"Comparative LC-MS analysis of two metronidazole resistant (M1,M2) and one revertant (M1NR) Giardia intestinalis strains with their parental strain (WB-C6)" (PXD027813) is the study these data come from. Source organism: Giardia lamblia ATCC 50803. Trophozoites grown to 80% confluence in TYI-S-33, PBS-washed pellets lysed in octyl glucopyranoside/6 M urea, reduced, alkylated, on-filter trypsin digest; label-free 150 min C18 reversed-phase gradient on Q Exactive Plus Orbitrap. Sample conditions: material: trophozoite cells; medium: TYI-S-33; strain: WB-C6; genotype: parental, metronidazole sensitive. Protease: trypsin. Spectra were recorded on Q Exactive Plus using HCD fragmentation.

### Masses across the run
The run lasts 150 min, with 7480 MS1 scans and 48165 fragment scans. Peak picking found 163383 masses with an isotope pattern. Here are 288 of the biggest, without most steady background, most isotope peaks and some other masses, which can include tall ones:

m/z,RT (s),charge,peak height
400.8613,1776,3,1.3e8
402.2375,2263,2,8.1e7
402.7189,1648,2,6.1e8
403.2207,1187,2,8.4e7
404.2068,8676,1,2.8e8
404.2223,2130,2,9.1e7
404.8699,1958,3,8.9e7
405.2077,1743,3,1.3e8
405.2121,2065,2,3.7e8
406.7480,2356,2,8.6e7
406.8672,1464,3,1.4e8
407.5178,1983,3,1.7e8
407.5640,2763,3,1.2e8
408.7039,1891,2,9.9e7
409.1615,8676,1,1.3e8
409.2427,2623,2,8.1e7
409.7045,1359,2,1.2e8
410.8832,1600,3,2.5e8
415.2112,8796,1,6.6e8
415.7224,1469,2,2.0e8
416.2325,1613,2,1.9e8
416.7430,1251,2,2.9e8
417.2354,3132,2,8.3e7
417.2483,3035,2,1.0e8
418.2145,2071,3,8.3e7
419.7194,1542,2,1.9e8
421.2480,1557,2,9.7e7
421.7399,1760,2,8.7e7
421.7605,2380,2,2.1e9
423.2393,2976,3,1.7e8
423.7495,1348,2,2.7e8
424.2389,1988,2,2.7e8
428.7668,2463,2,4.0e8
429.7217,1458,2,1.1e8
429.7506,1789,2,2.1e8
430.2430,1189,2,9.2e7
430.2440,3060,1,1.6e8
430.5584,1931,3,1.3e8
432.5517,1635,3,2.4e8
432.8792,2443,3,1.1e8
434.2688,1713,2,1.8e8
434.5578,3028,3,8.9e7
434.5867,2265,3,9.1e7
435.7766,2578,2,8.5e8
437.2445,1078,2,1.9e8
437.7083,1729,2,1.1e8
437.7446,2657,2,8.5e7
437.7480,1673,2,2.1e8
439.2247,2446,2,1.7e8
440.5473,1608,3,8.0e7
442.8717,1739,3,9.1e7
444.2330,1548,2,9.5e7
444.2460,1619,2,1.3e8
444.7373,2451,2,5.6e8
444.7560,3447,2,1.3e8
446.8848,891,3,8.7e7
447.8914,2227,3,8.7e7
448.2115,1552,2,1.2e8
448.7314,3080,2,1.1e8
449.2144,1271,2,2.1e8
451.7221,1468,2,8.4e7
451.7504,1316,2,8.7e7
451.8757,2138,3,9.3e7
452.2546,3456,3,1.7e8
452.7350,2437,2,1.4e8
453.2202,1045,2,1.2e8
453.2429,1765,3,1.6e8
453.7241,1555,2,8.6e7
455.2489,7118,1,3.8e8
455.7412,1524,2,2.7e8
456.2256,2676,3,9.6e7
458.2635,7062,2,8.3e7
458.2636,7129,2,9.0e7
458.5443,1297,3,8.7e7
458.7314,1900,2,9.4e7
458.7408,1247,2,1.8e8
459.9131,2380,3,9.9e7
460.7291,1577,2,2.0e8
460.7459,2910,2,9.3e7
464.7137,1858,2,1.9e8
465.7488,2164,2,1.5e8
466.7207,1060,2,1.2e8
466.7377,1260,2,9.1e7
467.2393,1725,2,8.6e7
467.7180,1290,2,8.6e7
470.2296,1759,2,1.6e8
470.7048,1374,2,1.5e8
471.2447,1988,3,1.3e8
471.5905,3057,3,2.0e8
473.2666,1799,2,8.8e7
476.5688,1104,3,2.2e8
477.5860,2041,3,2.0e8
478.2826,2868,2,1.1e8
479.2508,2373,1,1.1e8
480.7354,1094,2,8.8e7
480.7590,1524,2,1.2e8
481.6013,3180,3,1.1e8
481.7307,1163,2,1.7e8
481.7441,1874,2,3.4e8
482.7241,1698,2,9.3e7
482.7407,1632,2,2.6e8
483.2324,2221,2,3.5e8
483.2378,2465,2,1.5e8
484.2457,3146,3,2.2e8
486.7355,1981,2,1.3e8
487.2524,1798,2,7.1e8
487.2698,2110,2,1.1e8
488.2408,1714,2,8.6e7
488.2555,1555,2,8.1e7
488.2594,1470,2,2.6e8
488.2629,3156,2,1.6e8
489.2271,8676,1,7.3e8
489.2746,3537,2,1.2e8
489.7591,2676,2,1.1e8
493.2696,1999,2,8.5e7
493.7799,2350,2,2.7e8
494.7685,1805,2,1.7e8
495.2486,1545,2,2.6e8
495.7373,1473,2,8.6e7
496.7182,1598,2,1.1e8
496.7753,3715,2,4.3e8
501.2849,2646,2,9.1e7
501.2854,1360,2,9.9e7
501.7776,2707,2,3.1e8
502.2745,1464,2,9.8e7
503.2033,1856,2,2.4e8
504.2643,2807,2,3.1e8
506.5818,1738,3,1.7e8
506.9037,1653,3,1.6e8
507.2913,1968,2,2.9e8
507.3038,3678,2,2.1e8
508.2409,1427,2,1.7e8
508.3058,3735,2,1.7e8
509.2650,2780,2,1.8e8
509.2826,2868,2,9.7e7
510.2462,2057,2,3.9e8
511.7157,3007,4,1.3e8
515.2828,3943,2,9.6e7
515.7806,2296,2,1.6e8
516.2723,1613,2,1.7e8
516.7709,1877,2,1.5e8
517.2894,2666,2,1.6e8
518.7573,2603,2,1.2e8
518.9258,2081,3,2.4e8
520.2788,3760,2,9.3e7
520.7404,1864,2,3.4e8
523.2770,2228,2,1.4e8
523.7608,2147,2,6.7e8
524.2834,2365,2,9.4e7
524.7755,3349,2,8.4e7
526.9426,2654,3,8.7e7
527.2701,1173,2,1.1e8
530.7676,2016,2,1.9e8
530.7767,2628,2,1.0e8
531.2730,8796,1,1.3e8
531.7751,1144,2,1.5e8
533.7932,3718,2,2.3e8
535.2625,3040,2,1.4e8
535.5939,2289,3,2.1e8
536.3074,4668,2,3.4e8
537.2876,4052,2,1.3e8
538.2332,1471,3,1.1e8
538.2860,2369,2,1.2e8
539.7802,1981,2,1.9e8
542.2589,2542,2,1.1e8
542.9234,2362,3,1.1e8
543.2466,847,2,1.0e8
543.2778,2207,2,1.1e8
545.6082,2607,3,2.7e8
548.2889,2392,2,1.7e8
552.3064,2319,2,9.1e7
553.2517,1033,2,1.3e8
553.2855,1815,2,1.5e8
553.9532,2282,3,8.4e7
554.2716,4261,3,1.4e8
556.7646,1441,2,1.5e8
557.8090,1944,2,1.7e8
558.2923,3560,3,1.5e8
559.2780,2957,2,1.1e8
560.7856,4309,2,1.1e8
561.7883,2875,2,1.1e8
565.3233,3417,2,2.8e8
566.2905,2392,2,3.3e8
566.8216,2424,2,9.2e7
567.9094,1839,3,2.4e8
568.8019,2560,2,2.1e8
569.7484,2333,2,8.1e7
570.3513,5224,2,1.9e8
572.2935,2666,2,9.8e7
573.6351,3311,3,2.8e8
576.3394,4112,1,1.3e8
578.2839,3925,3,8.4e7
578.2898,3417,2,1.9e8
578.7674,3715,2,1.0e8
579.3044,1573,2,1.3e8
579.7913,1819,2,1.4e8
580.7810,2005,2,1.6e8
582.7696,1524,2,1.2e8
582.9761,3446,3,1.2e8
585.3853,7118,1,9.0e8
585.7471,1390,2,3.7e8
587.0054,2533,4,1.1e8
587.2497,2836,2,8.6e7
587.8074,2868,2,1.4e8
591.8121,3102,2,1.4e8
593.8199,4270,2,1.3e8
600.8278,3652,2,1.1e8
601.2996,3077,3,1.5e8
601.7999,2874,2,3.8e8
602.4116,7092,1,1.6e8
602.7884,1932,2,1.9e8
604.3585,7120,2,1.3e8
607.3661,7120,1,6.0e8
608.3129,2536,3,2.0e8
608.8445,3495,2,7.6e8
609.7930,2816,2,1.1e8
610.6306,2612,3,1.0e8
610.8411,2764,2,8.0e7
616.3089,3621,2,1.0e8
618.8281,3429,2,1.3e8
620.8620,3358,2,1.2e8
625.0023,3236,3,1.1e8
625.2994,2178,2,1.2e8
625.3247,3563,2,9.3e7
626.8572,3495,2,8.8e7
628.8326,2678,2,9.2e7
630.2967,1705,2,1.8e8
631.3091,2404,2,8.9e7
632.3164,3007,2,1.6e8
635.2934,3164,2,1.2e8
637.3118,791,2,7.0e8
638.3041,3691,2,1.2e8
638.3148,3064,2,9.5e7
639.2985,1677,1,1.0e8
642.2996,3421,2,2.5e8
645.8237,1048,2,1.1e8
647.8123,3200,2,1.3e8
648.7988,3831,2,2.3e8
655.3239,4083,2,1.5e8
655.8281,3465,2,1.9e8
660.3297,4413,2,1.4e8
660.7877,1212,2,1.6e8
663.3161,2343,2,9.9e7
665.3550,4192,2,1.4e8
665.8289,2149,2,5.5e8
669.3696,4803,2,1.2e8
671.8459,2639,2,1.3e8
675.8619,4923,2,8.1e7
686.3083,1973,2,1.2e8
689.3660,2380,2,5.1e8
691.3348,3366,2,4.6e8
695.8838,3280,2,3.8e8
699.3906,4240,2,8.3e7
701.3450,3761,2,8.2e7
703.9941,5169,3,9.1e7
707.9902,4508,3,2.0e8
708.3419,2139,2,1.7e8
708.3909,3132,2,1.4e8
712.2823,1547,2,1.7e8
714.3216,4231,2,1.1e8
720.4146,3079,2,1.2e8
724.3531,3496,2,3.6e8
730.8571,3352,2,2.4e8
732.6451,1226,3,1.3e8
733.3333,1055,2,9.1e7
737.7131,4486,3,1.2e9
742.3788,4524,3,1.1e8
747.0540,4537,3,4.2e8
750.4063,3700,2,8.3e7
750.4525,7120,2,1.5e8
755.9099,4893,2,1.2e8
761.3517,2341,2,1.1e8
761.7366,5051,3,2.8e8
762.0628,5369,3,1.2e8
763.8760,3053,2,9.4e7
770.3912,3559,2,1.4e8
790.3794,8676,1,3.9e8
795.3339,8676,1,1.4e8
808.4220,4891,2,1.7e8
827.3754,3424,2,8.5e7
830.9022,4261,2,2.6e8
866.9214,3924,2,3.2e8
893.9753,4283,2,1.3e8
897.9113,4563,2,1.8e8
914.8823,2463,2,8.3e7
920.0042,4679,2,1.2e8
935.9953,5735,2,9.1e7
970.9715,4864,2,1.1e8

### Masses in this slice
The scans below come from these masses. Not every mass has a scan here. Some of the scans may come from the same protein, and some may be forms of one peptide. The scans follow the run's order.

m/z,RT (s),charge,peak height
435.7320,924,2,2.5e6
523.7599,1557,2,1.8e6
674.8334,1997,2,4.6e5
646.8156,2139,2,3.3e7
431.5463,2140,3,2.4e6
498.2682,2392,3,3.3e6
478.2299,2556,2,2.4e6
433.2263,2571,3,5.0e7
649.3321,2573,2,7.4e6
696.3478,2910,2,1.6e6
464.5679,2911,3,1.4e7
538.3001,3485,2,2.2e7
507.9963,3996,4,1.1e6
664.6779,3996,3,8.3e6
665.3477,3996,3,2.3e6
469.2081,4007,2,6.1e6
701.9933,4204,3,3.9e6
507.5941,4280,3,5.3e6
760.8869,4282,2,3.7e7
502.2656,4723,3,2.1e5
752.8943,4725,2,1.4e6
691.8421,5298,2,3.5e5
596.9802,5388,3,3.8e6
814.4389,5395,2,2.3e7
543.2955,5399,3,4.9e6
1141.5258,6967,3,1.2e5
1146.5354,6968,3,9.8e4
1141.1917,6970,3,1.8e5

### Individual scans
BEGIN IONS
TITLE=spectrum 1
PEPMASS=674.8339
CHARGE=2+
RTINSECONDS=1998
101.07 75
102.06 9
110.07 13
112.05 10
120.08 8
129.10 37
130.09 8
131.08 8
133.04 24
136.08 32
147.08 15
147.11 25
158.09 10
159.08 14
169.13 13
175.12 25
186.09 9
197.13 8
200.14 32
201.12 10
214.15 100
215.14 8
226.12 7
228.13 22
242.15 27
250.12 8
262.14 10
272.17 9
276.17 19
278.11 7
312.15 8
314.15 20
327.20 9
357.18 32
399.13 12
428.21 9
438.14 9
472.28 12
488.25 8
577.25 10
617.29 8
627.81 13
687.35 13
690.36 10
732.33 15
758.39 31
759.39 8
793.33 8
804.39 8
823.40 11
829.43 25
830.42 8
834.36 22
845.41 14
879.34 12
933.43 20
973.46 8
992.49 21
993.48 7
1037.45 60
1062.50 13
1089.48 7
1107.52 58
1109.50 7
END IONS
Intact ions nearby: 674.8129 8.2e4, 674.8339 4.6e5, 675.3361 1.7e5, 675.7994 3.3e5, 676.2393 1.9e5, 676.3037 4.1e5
Best match: [Carbamidomethyl]-AIDYAAQNGNVR (confidence 0.60)
Fragment assignments: a2 (214.15); a1 (101.07); y10 (1107.52); b3 (357.18); imm Y (136.08); y7 (758.39); b2 (242.15); y8 (829.43); y1 (175.12); y9 (992.49); internal-AQN (314.15); y6 (687.35); y1-NH3 (158.09)

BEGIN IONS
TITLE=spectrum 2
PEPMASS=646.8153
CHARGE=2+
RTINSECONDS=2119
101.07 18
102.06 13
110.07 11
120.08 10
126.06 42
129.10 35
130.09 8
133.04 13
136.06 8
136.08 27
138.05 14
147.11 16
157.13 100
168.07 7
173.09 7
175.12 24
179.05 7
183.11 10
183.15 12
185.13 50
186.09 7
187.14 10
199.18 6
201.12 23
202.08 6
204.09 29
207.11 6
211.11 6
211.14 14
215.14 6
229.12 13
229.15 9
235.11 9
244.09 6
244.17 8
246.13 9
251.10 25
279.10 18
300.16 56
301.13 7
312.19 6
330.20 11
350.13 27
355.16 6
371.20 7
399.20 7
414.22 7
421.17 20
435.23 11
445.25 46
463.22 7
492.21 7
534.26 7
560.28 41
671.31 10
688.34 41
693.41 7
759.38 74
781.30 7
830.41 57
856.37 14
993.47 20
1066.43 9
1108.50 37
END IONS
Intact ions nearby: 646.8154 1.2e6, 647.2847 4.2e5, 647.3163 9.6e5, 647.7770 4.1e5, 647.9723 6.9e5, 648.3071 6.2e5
Best match: AIDYAAQN[Deamidated]GNVR (confidence 0.99)
Fragment assignments: a2 (157.13); y7 (759.38); y8 (830.41); b3 (300.16); b2 (185.13); y4 (445.25); y6 (688.34); y5 (560.28); y10 (1108.50); internal-DYA (350.13); imm Y (136.08); internal-DY-CO (251.10); y1 (175.12); internal-ID-CO (201.12); y9 (993.47); internal-DYAA (421.17); internal-DY (279.10); imm Q (101.07); internal-ID (229.12); a4 (435.23); y6-NH3 (671.31); internal-YA (235.11); y3-NH3 (371.20); b5 (534.26); b4 (463.22); internal-YA-CO (207.11); internal-QN[Deamidated] (244.09)

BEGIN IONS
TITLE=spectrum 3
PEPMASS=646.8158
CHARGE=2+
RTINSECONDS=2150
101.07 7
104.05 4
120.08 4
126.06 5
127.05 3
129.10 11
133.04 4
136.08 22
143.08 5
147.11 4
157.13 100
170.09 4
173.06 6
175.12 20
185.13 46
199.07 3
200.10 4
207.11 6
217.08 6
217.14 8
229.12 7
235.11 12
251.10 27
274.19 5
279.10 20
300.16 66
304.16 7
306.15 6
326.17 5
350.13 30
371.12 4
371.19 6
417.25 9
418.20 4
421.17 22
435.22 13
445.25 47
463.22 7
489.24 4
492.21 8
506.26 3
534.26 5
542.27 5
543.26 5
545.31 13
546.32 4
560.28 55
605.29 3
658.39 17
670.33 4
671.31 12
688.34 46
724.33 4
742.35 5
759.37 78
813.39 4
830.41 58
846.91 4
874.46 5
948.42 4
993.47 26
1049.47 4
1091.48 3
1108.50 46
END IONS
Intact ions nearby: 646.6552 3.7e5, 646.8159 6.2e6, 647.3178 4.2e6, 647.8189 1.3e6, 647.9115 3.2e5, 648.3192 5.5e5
Same precursor as scan 2. Shared peaks include that scan's y1, y4, y5, y6, y7, y8, y9 and y10.
Best match: AIDYAAQN[Deamidated]GNVR (confidence 0.99)
Fragment assignments: a2 (157.13); y7 (759.37); b3 (300.16); y8 (830.41); y5 (560.28); y4 (445.25); y10 (1108.50); y6 (688.34); b2 (185.13); internal-DYA (350.13); internal-DY-CO (251.10); y9 (993.47); internal-DYAA (421.17); imm Y (136.08); y1 (175.12); internal-DY (279.10); a4 (435.22); y6-NH3 (671.31); internal-YA (235.11); internal-ID (229.12); imm Q (101.07); b4 (463.22); internal-YA-CO (207.11); internal-YAA (306.15); internal-N[Deamidated]G (173.06); y7-NH3 (742.35); y5-NH3 (543.26); internal-AA (143.08); b5 (534.26); y2 (274.19); y8-NH3 (813.39); internal-AQ (200.10); y10-NH3 (1091.48); a5 (506.26); b6 (605.29)

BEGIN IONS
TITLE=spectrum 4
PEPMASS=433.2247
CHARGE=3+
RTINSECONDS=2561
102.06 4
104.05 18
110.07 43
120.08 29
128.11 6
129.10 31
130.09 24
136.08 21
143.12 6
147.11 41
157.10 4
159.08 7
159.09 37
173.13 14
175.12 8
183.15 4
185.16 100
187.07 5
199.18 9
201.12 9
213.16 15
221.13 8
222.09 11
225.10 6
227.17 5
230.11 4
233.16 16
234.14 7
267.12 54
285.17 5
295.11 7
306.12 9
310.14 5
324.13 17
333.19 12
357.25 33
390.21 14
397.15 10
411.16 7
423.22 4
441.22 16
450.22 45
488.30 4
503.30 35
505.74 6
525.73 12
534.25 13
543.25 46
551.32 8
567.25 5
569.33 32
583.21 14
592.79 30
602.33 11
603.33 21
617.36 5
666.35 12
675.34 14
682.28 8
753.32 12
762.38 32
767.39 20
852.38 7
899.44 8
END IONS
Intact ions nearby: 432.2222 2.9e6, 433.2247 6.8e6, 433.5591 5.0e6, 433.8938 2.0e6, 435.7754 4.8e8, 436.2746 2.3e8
Best match: LVGEHSGDIGWK (confidence 0.99)
Fragment assignments: a2 (185.16); y10 2+ (543.25); y8 2+ (450.22); imm H (110.07); y1 (147.11); imm W (159.09); y4 (503.30); y7 (762.38); y1-H2O (129.10); y11 2+ (592.79); y1-NH3 (130.09); internal-GEH (324.13); y8-H2O 2+ (441.22); b2 (213.16); y3 (390.21); y6 (675.34); y10-H2O 2+ (534.25); y2 (333.19); internal-HSGD (397.15); internal-GEH-H2O (306.12); y8 (899.44); internal-GEHS (411.16); internal-GE-CO (159.08); y9-H2O 2+ (505.74); internal-HS (225.10); internal-GE (187.07); internal-VG (157.10); imm E (102.06)

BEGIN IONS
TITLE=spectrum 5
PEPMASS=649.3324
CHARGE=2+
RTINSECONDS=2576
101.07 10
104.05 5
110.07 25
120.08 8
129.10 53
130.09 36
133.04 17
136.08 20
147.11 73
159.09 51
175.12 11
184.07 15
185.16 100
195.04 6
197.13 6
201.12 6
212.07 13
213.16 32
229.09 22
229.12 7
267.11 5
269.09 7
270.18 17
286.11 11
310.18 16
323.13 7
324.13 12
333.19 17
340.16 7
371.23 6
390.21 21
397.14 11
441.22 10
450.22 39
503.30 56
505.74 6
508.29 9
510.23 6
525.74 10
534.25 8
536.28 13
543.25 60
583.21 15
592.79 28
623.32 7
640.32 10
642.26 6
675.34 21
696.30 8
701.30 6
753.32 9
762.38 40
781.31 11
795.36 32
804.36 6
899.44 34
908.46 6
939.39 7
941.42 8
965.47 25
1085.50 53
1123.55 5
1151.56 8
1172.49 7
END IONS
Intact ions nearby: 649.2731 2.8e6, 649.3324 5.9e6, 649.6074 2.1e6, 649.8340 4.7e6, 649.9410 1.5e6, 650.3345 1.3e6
The same neutral mass as scan 4, at another charge and at about the same time. Shared peaks include scan 4's y3, y4, y6, y7, y8, y8 2+, y10 2+ and y11 2+.
Best match: LVGEHSGDIGWK (confidence 0.99)
Fragment assignments: a2 (185.16); y1 (147.11); y10 2+ (543.25); y4 (503.30); y1-H2O (129.10); y10 (1085.50); imm W (159.09); y7 (762.38); y8 2+ (450.22); y1-NH3 (130.09); y8 (899.44); b2 (213.16); b8 (795.36); y11 2+ (592.79); b10 (965.47); imm H (110.07); y6 (675.34); y3 (390.21); b3 (270.18); y2 (333.19); b5 (536.28); internal-GEH (324.13); internal-HSGD (397.14); parent-H2O 2+ (640.32); y8-H2O 2+ (441.22); a5 (508.29); b11 (1151.56); y10-H2O 2+ (534.25); internal-DI (229.12); b6 (623.32); internal-DI-CO (201.12); y9-H2O 2+ (505.74); b9 (908.46); a11 (1123.55); internal-EH (267.11)

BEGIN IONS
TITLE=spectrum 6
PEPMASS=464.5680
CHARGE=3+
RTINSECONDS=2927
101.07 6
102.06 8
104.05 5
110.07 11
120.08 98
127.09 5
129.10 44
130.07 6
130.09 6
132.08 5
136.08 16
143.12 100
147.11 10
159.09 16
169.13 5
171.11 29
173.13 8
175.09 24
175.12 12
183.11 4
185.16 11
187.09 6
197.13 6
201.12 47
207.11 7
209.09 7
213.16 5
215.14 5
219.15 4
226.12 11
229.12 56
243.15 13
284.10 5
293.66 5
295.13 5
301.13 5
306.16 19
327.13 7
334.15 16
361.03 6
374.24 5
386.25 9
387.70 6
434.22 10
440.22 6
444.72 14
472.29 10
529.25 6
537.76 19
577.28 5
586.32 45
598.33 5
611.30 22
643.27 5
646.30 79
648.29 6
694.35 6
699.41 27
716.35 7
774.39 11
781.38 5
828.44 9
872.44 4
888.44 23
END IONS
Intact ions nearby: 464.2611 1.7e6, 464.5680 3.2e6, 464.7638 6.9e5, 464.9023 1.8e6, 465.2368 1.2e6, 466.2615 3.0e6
Best match: AVFWNKPDC[Carbamidomethyl]VR (confidence 0.99)
Fragment assignments: a2 (143.12); imm F (120.08); y5 (646.30); b2 (171.11); y7 (888.44); y9 2+ (611.30); internal-FW-CO (306.16); y8 2+ (537.76); imm W (159.09); internal-FW (334.15); y7 2+ (444.72); internal-NK (243.15); y1 (175.12); y6 (774.39); y3 (434.22); y8-NH3 2+ (529.25); y6 2+ (387.70); internal-WN (301.13)

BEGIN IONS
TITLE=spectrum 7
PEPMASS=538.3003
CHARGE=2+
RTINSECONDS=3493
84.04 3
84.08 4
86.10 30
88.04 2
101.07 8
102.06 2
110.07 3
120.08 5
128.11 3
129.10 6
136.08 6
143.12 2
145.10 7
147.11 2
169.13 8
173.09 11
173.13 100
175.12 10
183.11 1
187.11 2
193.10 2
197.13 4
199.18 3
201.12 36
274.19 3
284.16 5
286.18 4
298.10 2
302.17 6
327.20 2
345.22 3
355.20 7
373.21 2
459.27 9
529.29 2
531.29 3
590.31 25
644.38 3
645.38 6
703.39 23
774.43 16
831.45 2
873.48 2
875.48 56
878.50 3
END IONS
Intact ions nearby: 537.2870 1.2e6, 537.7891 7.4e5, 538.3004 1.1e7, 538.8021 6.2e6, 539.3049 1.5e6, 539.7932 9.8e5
Best match: TVTALMNAVR (confidence 0.99)
Fragment assignments: a2 (173.13); y8 (875.48); b2 (201.12); imm L/I (86.10); y5 (590.31); y6 (703.39); y7 (774.43); internal-TA (173.09); y1 (175.12); y4 (459.27); internal-TA-CO (145.10); b4-H2O (355.20); b3 (302.17); b3-H2O (284.16); internal-TAL (286.18); y3 (345.22); y2 (274.19); parent-H2O 2+ (529.29); b4 (373.21); b2-H2O (183.11)

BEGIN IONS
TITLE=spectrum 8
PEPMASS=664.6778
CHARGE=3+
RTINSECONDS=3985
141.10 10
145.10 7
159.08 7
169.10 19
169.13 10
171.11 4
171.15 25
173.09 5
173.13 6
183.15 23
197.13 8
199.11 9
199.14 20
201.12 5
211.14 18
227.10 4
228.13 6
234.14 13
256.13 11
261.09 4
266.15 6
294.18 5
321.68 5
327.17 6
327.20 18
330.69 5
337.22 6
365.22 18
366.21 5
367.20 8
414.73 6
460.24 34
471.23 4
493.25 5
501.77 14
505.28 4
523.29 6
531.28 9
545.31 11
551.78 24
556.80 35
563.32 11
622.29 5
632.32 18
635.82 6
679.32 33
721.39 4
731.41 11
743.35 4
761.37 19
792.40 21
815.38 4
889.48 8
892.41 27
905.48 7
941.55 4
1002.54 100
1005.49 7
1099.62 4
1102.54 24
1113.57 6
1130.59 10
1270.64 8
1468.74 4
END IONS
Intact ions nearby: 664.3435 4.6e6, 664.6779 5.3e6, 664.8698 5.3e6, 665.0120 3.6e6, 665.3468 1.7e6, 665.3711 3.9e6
Best match: SAPAPVPTPAPLMETAPESK isolated at M+1 (confidence 0.99)
Fragment assignments: y4 (460.24); y8 (892.41); y10 2+ (551.78); y10 (1102.54); y7 (761.37); internal-PAPV (365.22); y6 (632.32); y2 (234.14); internal-PAPVPT (563.32); b3 (256.13); y5 (531.28); y12 (1270.64); internal-PTPA (367.20); b10 (889.48); y9 (1005.49); b2 (159.08); y12 2+ (635.82); internal-PAP (266.15); b6 (523.29); b4 (327.17); a3 (228.13); y3-H2O 2+ (173.09); internal-PVP (294.18); b6-H2O (505.28); b12 (1099.62); internal-PLME (471.23); b8 (721.39); y14 (1468.74); y7-H2O (743.35)

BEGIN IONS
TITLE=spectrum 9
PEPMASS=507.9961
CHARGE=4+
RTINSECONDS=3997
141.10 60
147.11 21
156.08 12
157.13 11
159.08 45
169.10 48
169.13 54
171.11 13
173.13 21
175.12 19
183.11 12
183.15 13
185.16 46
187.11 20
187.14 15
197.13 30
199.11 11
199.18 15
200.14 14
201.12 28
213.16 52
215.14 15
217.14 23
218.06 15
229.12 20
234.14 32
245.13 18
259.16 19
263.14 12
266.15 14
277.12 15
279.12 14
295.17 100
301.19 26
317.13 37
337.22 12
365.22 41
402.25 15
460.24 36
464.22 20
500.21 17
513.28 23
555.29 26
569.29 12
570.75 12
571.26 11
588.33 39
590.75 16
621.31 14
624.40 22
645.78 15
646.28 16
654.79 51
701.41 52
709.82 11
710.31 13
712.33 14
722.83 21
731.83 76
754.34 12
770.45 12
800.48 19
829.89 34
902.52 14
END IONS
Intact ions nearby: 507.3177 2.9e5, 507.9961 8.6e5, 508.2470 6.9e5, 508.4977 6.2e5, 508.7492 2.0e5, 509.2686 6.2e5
Best match: SAPAPVPTPAPLMETAPESK and a calcium ion in place of two protons (+37.947 Da), position not fixed by the fragments (confidence 0.40)
Fragment assignments: y12 2+ (654.79); b2 (159.08); y4 (460.24); y2 (234.14); y1 (147.11); y12-NH3 2+ (646.28); y10 2+ (570.75)

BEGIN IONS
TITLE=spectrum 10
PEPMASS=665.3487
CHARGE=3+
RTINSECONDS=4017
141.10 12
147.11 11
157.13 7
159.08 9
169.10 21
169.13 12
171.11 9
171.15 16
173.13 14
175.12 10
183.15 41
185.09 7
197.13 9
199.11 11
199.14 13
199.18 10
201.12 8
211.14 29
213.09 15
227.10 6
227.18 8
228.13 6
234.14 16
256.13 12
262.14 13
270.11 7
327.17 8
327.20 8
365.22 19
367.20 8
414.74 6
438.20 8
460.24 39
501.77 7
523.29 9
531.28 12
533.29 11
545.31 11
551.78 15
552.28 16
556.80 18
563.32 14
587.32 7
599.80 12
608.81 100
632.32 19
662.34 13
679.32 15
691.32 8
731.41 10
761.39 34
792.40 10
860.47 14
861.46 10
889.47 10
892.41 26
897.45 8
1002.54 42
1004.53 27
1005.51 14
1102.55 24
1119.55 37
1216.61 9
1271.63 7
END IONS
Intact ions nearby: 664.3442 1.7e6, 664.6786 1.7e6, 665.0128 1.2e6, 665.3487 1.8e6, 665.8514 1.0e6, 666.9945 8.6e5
Best match: SAPAPVPTPAPLMETAPESK isolated at M+3 (confidence 0.99)
Fragment assignments: y4 (460.24); y8 (892.41); y10 (1102.55); y6 (632.32); internal-PAPV (365.22); y10 2+ M+1 (552.28); y2 (234.14); y10 2+ (551.78); internal-PAPVPT (563.32); b3 (256.13); y5 (531.28); y1 (147.11); b10 (889.47); b2 (159.08); b6 (523.29); y8-NH3 2+ (438.20); internal-PTPA (367.20); a3 (228.13)

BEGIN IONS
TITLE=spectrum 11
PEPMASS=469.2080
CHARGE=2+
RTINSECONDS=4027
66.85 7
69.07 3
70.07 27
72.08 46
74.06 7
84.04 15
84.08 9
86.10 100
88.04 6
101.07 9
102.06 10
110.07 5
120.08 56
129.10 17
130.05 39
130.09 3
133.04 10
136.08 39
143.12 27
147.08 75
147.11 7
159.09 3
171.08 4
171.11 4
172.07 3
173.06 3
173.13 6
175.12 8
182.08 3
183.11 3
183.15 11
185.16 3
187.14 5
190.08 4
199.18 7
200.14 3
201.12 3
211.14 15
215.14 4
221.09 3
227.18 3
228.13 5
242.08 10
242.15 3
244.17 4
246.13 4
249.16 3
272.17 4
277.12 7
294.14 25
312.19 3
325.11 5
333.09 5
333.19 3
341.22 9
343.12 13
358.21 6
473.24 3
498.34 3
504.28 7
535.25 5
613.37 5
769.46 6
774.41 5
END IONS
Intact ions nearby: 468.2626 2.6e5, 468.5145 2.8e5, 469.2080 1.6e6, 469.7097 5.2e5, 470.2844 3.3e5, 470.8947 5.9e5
Best match: DGC[Carbamidomethyl]TPLFQ (confidence 0.95)
Fragment assignments: imm L/I (86.10); y1 (147.08); imm F (120.08); y1-NH3 (130.05); imm P (70.07); y2 (294.14); imm Q-NH3 (84.04); internal-PL (211.14); internal-PL-CO (183.15); imm C(cam) (133.04); imm Q (101.07); y4 (504.28); imm T (74.06); y2-NH3 (277.12); a1 (88.04); internal-PLF (358.21); b3 (333.09); internal-TPL (312.19); b2 (173.06)

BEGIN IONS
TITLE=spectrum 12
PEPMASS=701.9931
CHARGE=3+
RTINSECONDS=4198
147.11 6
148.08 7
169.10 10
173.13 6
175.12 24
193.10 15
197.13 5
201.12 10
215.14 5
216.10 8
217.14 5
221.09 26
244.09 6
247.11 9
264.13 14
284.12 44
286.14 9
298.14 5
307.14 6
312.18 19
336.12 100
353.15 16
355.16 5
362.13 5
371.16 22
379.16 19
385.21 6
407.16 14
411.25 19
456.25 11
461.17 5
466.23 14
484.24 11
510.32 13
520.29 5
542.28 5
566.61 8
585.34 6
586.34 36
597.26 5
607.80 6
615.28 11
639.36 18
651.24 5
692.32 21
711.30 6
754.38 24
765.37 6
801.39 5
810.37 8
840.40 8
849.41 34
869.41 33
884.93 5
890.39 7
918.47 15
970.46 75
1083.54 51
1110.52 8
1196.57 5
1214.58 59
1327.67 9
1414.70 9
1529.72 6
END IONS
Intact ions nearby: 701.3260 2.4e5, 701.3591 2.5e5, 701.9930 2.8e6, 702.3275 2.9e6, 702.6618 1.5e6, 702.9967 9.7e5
Best match: YGDAPADSIMLTDDEVVHR (confidence 0.99)
Fragment assignments: b3 (336.12); y8 (970.46); y10 (1214.58); y9 (1083.54); internal-DAP (284.12); y15 2+ (849.41); y7 (869.41); b2 (221.09); y1 (175.12); y6 (754.38); internal-PADS (371.16); y2 (312.18); y3 (411.25); a4 (379.16); y5 (639.36); a2 (193.10); b4 (407.16); y4 (510.32); internal-PADSI (484.24); internal-PADSIM (615.28); internal-SI (201.12); internal-AP (169.10); y12 (1414.70); y11 (1327.67); y15-H2O 2+ (840.40); b9 (890.39); y13 (1529.72); y10 2+ (607.80); internal-GDA (244.09); y13 2+ (765.37); internal-SI-CO (173.13); y16 2+ (884.93); internal-LT (215.14); y9 2+ (542.28); y10-H2O (1196.57); internal-DAPA (355.16); internal-LT-H2O (197.13)

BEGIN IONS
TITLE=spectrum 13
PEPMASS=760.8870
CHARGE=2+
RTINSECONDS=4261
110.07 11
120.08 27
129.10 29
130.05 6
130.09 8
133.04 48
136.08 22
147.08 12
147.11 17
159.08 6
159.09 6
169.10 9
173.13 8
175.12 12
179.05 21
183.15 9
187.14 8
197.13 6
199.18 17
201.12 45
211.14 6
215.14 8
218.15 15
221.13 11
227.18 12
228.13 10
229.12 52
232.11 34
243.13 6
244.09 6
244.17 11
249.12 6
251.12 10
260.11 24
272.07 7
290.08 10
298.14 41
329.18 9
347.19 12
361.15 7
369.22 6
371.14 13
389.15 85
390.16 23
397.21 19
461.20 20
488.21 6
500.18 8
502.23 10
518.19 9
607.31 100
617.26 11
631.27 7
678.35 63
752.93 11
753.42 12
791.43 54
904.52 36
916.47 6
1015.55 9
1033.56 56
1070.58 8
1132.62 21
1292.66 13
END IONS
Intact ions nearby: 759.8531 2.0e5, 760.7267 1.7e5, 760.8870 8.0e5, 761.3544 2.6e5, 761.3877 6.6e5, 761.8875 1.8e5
Best match: VEC[Carbamidomethyl]VEILAPYEAK (confidence 0.99)
Fragment assignments: y5 (607.31); b3 (389.15); y6 (678.35); y9 (1033.56); y7 (791.43); b2 (229.12); imm C(cam) (133.04); a2 (201.12); y8 (904.52); internal-C[Carbamidomethyl]V-CO (232.11); y1-H2O (129.10); internal-C[Carbamidomethyl]V (260.11); imm Y (136.08); y10 (1132.62); internal-APYE (461.20); y1 (147.11); internal-IL-CO (199.18); y2 (218.15); y11 (1292.66); b3-H2O (371.14); internal-IL (227.18); y3 (347.19); b5 (617.26); internal-EC[Carbamidomethyl] (290.08); internal-C[Carbamidomethyl]VEI (502.23); y9-H2O (1015.55); y3-H2O (329.18); internal-AP (169.10); internal-EC[Carbamidomethyl]VE (518.19); internal-EI-CO (215.14); y1-NH3 (130.09); a3 (361.15); internal-EC[Carbamidomethyl]-H2O (272.07); internal-EI (243.13)

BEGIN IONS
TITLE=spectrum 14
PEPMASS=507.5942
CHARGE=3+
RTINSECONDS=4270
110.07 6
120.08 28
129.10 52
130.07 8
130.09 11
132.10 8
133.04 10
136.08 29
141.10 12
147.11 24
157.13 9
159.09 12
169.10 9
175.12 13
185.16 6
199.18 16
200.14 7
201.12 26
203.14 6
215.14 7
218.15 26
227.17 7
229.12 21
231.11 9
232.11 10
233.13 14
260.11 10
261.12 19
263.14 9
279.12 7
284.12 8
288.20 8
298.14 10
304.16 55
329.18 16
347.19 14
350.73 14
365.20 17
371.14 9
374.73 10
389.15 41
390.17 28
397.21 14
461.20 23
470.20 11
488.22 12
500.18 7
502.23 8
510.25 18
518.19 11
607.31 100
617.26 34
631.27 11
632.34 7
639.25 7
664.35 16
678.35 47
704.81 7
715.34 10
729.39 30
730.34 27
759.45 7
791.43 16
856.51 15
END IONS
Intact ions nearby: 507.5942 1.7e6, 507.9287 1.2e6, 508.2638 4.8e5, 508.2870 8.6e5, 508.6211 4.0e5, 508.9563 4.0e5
Same neutral mass as scan 13, in a different charge state and at about the same time. The peaks in common include scan 13's b3, b5, y1, y2, y3, y5, y6 and y7.
Best match: VEC[Carbamidomethyl]VEILAPYEAK (confidence 0.99)
Fragment assignments: y5 (607.31); y5 2+ (304.16); y1-H2O (129.10); y6 (678.35); b3 (389.15); b5 (617.26); imm Y (136.08); internal-PYE (390.17); b6 (730.34); a2 (201.12); y2 (218.15); y1 (147.11); internal-APYE (461.20); b2 (229.12); internal-PY (261.12); y4 (510.25); y7 (791.43); y3-H2O (329.18); internal-IL-CO (199.18); internal-PY-CO (233.13); y3 (347.19); b4 (488.22); internal-AP-CO (141.10); y1-NH3 (130.09); b4-H2O (470.20); internal-EC[Carbamidomethyl]VE (518.19); imm C(cam) (133.04); internal-C[Carbamidomethyl]V-CO (232.11); internal-C[Carbamidomethyl]V (260.11); b3-H2O (371.14); internal-AP (169.10); internal-IL (227.17); y2-H2O (200.14)

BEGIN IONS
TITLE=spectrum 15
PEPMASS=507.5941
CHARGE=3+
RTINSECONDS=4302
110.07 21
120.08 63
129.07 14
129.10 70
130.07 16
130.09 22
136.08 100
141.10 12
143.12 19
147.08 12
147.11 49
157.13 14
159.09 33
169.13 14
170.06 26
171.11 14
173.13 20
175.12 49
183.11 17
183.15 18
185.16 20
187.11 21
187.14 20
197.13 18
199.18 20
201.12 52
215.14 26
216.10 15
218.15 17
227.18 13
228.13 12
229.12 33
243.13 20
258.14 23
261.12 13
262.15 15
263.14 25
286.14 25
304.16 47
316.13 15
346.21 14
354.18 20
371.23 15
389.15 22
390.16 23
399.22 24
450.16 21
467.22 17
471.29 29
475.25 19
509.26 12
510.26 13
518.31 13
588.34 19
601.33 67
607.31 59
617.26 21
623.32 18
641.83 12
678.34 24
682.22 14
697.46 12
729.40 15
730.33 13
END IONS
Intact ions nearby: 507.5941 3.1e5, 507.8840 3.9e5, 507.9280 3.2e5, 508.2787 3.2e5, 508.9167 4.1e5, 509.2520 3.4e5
The same precursor as scan 14. The peaks in common include that scan's b3, b5, y1, y2, y4, y5, y5 2+ and y6.
Best match: VEC[Carbamidomethyl]VEILAPYEAK (confidence 0.99)
Fragment assignments: imm Y (136.08); y1-H2O (129.10); y5 (607.31); a2 (201.12); y1 (147.11); y5 2+ (304.16); b2 (229.12); y6 (678.34); internal-PYE (390.16); b3 (389.15); y1-NH3 (130.09); b5 (617.26); y2 (218.15); y4 (510.26)

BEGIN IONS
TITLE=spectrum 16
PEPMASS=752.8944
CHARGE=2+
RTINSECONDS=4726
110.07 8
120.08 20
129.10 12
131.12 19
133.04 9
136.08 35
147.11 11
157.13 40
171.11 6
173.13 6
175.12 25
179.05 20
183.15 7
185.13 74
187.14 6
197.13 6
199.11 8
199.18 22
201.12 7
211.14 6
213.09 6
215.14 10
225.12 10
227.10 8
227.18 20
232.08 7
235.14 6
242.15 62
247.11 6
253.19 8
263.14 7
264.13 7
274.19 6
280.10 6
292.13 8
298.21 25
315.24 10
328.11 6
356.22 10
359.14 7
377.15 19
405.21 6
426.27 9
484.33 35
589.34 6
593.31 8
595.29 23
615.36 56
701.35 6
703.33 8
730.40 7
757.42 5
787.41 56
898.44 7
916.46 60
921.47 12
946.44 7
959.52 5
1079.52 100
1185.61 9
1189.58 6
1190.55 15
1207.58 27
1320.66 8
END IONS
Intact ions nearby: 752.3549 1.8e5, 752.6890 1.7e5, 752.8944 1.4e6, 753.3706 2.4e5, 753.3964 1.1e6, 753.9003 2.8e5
Best match: ALLQYEGDMPIVR (confidence 0.99)
Fragment assignments: y9 (1079.52); b2 (185.13); internal-LQ (242.15); y8 (916.46); y5 (615.36); y7 (787.41); a2 (157.13); y4 (484.33); imm Y (136.08); y10 (1207.58); b3 (298.21); y1 (175.12); y10-H2O 2+ (595.29); internal-LL-CO (199.18); internal-LL (227.18); y10-NH3 (1190.55); b4 (426.27); y11 (1320.66); internal-QY (292.13); internal-PI-CO (183.15); internal-QY-CO (264.13); y8-H2O (898.44); y6 (730.40); y2 (274.19); internal-LQY (405.21); internal-PI (211.14); b5 (589.34); b6-NH3 (701.35)

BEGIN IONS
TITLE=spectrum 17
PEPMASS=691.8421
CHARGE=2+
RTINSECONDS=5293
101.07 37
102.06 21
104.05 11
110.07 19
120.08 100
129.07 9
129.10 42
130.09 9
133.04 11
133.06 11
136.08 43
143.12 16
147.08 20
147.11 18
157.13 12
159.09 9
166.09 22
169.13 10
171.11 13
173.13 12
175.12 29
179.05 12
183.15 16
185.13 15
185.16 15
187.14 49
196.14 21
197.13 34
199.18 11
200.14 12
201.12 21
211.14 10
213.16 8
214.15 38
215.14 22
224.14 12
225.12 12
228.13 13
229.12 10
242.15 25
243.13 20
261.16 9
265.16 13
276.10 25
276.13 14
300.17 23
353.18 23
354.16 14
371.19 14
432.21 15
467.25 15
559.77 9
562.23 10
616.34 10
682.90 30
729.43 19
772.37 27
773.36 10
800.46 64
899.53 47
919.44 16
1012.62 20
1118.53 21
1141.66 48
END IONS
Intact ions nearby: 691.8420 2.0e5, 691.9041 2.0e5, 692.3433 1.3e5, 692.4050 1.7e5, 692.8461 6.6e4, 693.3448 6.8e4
Best match: KDGC[Carbamidomethyl]TPLFQAVF (confidence 0.80)
Fragment assignments: imm F (120.08); imm Q (101.07); b7 (772.37); y1 (166.09); b10 (1118.53); b8 (919.44); y2 (265.16); imm C(cam) (133.04); b5 (562.23); b10 2+ (559.77)

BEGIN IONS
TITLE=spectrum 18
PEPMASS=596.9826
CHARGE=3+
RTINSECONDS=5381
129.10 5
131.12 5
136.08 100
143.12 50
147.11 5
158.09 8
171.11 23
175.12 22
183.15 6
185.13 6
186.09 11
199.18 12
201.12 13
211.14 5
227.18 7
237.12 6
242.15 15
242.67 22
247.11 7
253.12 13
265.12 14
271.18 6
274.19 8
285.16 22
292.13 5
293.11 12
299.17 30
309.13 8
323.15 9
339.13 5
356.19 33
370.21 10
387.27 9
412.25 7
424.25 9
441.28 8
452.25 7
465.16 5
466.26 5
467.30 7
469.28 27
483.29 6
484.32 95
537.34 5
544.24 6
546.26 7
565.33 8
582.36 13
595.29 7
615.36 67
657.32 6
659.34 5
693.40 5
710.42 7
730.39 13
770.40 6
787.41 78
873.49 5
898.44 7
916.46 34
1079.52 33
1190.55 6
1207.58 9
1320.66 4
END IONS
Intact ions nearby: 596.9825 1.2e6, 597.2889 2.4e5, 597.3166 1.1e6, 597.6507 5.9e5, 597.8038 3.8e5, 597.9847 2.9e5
Relative to scan 16, this peptide measures about 284.15 Da heavier. Shared peaks include that scan's y4, y5, y6, y7, y8, y9, y10 and y11. Shifted by that mass: that scan's b2 to 469.28 (b5 here), b3 to 582.36 (b6 here), b4 to 710.42 (b7 here).
Best match: AVNALLQYEGDMPIVR (confidence 0.99)
Fragment assignments: imm Y (136.08); y4 (484.32); y7 (787.41); y5 (615.36); a2 (143.12); y8 (916.46); b4 (356.19); y9 (1079.52); internal-NAL (299.17); b5 (469.28); b2 (171.11); y4 2+ (242.67); b3 (285.16); y1 (175.12); internal-LQ (242.15); internal-YE-CO (265.12); b6 (582.36); y6 (730.39); internal-YE (293.11); internal-LL-CO (199.18); internal-NA (186.09); y3 (387.27); y10 (1207.58); y2 (274.19); y1-NH3 (158.09); a5 (441.28); b6-NH3 (565.33); b7 (710.42); internal-LL (227.18); b5-NH3 (452.25); y8-H2O (898.44); y4-NH3 (467.30); internal-NALL (412.25); y10-H2O 2+ (595.29); internal-PI-CO (183.15); internal-AL (185.13); y10-NH3 (1190.55); internal-PI (211.14); internal-QY (292.13); b7-NH3 (693.40); internal-YEGD (465.16); y11 (1320.66)

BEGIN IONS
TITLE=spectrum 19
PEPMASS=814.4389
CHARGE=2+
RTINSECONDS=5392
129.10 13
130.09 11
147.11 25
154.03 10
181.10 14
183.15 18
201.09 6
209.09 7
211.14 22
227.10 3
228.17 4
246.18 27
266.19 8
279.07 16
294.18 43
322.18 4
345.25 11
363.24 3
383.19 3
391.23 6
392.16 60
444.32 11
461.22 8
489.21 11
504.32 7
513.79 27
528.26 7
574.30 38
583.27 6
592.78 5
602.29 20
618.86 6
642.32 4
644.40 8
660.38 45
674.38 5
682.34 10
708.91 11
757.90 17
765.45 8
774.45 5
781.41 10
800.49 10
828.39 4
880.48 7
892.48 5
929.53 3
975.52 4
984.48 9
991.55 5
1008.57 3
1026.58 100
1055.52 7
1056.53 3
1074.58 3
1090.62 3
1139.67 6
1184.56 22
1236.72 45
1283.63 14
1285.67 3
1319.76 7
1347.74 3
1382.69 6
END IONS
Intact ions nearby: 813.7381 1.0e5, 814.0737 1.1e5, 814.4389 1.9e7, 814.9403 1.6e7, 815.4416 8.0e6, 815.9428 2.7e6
Best match: IPT[Phospho]PLPEGVAEVVVK (confidence 0.99)
Fragment assignments: y10 (1026.58); b3 (392.16); y12 (1236.72); y13-H3PO4 2+ (660.38); b3-H3PO4 (294.18); a5 (574.30); y10 2+ (513.79); y2 (246.18); y1 (147.11); b2 (211.14); b11 (1184.56); b5 (602.29); a2 (183.15); y14 2+ (757.90); internal-PT[Phospho] (279.07); b12 (1283.63); y1-H2O (129.10); y14-H3PO4 2+ (708.91); y3 (345.25); y1-NH3 (130.09); y4 (444.32); b4 (489.21); y8 (800.49); b9 (984.48); parent-H3PO4 2+ (765.45); a4 (461.22); y6 (644.40); y13-H3PO4 (1319.76); internal-PE-H2O (209.09); b5-H3PO4 (504.32); b10 (1055.52); internal-AE (201.09); b13 (1382.69); internal-PEGVAE (583.27); b4-H3PO4 (391.23); y11 (1139.67); y12 2+ (618.86); y2-H2O (228.17); b7 (828.39); internal-PEGV (383.19); internal-PE (227.10); y9 (929.53); y10-H2O (1008.57)

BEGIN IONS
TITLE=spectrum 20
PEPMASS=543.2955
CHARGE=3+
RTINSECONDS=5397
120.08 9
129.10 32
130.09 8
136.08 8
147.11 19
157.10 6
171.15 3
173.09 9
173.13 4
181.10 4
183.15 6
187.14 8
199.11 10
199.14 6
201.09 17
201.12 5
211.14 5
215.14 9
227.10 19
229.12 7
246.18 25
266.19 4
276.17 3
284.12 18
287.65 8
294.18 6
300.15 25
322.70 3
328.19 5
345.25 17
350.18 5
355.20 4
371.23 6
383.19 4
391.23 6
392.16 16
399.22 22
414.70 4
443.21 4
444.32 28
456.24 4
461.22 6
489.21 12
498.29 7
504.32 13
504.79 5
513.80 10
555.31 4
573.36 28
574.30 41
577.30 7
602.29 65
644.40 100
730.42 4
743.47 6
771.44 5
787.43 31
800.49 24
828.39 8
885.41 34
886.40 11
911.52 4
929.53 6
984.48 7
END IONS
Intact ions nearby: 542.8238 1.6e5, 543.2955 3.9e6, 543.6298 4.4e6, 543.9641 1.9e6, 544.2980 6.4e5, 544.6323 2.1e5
Same neutral mass as scan 19, at another charge and at about the same time. Shared peaks include scan 19's y1, y2, y3, y4, y6, y8, y9 and y10 2+.
Best match: IPT[Phospho]PLPEGVAEVVVK (confidence 0.90)
Fragment assignments: y6 (644.40); b5 (602.29); a5 (574.30); b8 (885.41); y1-H2O (129.10); b8-H3PO4 (787.43); y5 (573.36); y4 (444.32); internal-VAE (300.15); y2 (246.18); y8 (800.49); internal-VAEV (399.22); y1 (147.11); internal-PE (227.10); internal-PEG (284.12); y3 (345.25); internal-AE (201.09); b3 (392.16); b5-H3PO4 (504.32); b4 (489.21); internal-PE-CO (199.11); y10 2+ (513.80); internal-AE-CO (173.09); y1-NH3 (130.09); b7 (828.39); internal-EV (229.12); b9 (984.48); y9 (929.53); b4-H3PO4 (391.23); y7 (743.47); a4 (461.22); internal-GV (157.10); b3-H3PO4 (294.18); internal-VV (199.14); a2 (183.15); internal-EV-CO (201.12); b2 (211.14); internal-EVV (328.19); y10-H2O 2+ (504.79); internal-PEGV (383.19); b7-H3PO4 (730.42); y9-H2O (911.52); y3 2+ (173.13); internal-VV-CO (171.15); y6 2+ (322.70)

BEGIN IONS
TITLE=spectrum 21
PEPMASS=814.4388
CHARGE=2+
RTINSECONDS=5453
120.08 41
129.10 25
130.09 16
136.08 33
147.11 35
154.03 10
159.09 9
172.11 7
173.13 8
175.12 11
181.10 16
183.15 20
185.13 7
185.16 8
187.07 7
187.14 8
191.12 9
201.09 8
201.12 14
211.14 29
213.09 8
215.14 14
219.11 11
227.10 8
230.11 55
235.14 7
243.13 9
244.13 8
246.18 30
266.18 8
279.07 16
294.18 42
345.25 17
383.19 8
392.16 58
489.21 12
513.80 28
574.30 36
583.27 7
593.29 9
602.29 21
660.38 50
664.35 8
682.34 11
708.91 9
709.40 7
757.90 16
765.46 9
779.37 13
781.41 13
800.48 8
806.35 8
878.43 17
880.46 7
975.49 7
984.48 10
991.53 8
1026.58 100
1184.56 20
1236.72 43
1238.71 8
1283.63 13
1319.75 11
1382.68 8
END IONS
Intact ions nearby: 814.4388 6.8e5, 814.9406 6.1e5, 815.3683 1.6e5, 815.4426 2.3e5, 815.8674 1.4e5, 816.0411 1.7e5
The same precursor as scan 19. Recurring here: that scan's b12, y1, y2, y3, y10, y10 2+, y12 and y14 2+.
Best match: IPT[Phospho]PLPEGVAEVVVK (confidence 0.99)
Fragment assignments: y10 (1026.58); b3 (392.16); y13-H3PO4 2+ (660.38); y12 (1236.72); b3-H3PO4 (294.18); a5 (574.30); y1 (147.11); y2 (246.18); b2 (211.14); y10 2+ (513.80); y1-H2O (129.10); b5 (602.29); a2 (183.15); b11 (1184.56); y3 (345.25); y14 2+ (757.90); y1-NH3 (130.09); internal-PT[Phospho] (279.07); b12 (1283.63); b4 (489.21); y13-H3PO4 (1319.75); b9 (984.48); y14-H3PO4 2+ (708.91); internal-PE (227.10); internal-AE (201.09); internal-PEGV (383.19); internal-EG (187.07)

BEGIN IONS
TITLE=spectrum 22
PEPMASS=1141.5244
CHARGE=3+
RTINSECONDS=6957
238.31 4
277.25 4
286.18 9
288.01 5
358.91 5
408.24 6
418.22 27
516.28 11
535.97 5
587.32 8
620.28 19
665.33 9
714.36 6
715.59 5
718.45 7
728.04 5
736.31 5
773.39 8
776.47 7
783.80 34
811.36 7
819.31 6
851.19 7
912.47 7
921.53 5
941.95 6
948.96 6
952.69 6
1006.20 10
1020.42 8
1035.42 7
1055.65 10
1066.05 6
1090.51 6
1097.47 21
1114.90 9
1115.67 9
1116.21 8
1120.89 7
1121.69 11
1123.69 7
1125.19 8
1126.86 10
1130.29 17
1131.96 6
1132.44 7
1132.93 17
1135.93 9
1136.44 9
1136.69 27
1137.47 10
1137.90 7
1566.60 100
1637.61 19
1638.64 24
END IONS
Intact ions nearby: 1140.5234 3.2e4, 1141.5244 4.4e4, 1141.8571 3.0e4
Best match: TALMVAADLGNAEAVELLAPC[Carbamidomethyl]EC[Carbamidomethyl]GEVDSDGWR isolated at M+3 (confidence 0.85)
Fragment assignments: y13 (1566.60); y13 2+ (783.80); y3 (418.22); y14 (1637.61); y5 (620.28); b5 (516.28); b3 (286.18); y9 (1020.42); b8 (773.39); b6 (587.32); y14 2+ (819.31)

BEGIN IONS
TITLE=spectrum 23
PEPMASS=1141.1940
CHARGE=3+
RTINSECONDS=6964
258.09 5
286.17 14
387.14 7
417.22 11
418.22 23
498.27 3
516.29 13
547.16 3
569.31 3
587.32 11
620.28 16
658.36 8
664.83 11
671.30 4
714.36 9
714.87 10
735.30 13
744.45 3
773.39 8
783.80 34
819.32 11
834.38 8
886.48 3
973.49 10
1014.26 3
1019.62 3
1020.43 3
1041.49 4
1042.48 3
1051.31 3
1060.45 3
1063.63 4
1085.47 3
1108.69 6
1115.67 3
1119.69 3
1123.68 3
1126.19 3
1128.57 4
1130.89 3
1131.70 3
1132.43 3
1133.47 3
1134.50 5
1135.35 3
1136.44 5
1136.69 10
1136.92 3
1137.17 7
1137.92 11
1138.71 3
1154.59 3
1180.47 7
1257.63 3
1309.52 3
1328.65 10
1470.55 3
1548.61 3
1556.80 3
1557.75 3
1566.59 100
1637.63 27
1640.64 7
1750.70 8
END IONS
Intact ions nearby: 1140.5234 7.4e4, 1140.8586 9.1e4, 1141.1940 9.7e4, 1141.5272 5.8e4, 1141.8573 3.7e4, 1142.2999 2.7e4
Best match: TALMVAADLGNAEAVELLAPC[Carbamidomethyl]EC[Carbamidomethyl]GEVDSDGWR isolated at M+2 (confidence 0.99)
Fragment assignments: y13 (1566.59); y13 2+ (783.80); y14 (1637.63); y3 (418.22); y5 (620.28); b3 (286.17); b5 (516.29); y6 (735.30); y14 2+ (819.32); b4 (417.22); b6 (587.32); b14 (1328.65); y15 (1750.70); b7 (658.36); y7 (834.38); b8 (773.39); y10 (1180.47); internal-PC[Carbamidomethyl]E (387.14); b12 (1128.57); b5-H2O (498.27); y9 (1020.43); y11 (1309.52); b6-H2O (569.31); b9 (886.48); b13 (1257.63); y13-H2O (1548.61); internal-PC[Carbamidomethyl]EC[Carbamidomethyl] (547.16)

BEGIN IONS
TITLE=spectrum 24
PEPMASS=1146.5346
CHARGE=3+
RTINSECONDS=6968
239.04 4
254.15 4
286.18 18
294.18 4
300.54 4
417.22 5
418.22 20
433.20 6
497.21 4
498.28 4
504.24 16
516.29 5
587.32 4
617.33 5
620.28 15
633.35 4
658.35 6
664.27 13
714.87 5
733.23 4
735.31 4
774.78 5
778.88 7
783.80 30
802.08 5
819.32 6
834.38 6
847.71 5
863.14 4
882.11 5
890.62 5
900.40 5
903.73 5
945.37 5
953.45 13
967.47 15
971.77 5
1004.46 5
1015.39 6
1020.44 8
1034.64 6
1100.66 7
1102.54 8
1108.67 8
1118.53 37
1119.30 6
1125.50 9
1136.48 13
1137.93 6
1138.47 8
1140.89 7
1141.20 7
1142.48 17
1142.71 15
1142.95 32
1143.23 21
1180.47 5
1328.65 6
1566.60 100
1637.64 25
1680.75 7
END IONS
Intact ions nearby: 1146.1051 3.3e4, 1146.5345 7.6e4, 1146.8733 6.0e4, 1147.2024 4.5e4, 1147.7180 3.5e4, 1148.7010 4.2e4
Best match: TALM[Oxidation]VAADLGNAEAVELLAPC[Carbamidomethyl]EC[Carbamidomethyl]GEVDSDGWR isolated at M+2 (confidence 0.85); else TALM[Oxidation]VAADLGN[Deamidated]AEAVELLAPC[Carbamidomethyl]EC[Carbamidomethyl]GEVDSDGWR isolated at M+1 (confidence 0.05)
The extra dalton could be deamidation or an isotope peak.
Fragment assignments, assuming the first: y13 (1566.60); y13 2+ (783.80); y14 (1637.64); y3 (418.22); b3 (286.18); y5 (620.28); y9 (1020.44); y14 2+ (819.32); y7 (834.38); y10 (1180.47); y13-H2O 2+ (774.78); y6 (735.31)

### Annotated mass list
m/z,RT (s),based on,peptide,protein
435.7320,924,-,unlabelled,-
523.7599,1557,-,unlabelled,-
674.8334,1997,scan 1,[Carbamidomethyl]-AIDYAAQNGNVR (uncertain),"Kinase, NEK (A8BH24), if the peptide is right"
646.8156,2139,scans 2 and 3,AIDYAAQN[Deamidated]GNVR,"Kinase, NEK (A8BH24)"
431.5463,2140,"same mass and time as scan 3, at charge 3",AIDYAAQN[Deamidated]GNVR,"Kinase, NEK (A8BH24)"
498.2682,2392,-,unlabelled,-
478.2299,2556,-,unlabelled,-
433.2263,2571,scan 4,LVGEHSGDIGWK,"Kinase, NEK (A8BH24)"
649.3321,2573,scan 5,LVGEHSGDIGWK,"Kinase, NEK (A8BH24)"
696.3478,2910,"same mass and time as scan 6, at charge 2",AVFWNKPDC[Carbamidomethyl]VR,"Kinase, NEK (A8BH24)"
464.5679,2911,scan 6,AVFWNKPDC[Carbamidomethyl]VR,"Kinase, NEK (A8BH24)"
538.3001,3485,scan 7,TVTALMNAVR,"Kinase, NEK (A8BH24)"
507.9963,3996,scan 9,SAPAPVPTPAPLMETAPESK + a calcium ion in place of two protons (+37.947 Da) (site open) (only a guess),"Kinase, NEK (A8BH24), if the peptide is right"
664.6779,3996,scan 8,SAPAPVPTPAPLMETAPESK isolated at M+1,"Kinase, NEK (A8BH24)"
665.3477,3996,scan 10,SAPAPVPTPAPLMETAPESK isolated at M+3,"Kinase, NEK (A8BH24)"
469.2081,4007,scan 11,DGC[Carbamidomethyl]TPLFQ,"Kinase, NEK (A8BH24)"
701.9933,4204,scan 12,YGDAPADSIMLTDDEVVHR,"Kinase, NEK (A8BH24)"
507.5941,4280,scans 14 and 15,VEC[Carbamidomethyl]VEILAPYEAK,"Kinase, NEK (A8BH24)"
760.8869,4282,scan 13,VEC[Carbamidomethyl]VEILAPYEAK,"Kinase, NEK (A8BH24)"
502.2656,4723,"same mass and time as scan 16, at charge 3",ALLQYEGDMPIVR,"Kinase, NEK (A8BH24)"
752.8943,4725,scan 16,ALLQYEGDMPIVR,"Kinase, NEK (A8BH24)"
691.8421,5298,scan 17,KDGC[Carbamidomethyl]TPLFQAVF (uncertain),"Kinase, NEK (A8BH24), if the peptide is right"
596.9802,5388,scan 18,AVNALLQYEGDMPIVR,"Kinase, NEK (A8BH24)"
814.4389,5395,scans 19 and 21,IPT[Phospho]PLPEGVAEVVVK,"Kinase, NEK (A8BH24)"
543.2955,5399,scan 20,IPT[Phospho]PLPEGVAEVVVK,"Kinase, NEK (A8BH24)"
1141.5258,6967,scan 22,TALMVAADLGNAEAVELLAPC[Carbamidomethyl]EC[Carbamidomethyl]GEVDSDGWR isolated at M+3,"Kinase, NEK (A8BH24)"
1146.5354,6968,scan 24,TALM[Oxidation]VAADLGNAEAVELLAPC[Carbamidomethyl]EC[Carbamidomethyl]GEVDSDGWR isolated at M+2,"Kinase, NEK (A8BH24)"
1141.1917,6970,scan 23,TALMVAADLGNAEAVELLAPC[Carbamidomethyl]EC[Carbamidomethyl]GEVDSDGWR isolated at M+2,"Kinase, NEK (A8BH24)"

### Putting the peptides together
- Scans 2, 3, 4, 5, 6, 7, 8, 10, 11, 12, 13, 14, 15, 16, 18, 19, 20, 21, 22, 23 and 24: 12 peptides of Kinase, NEK (GL50803_0015411, A8BH24). These scans cover residues 454-487, 489-518, 528-539, 546-605, 607-625 and 658-670 of its 706 residues. Scans 1, 9 and 17 may belong here too.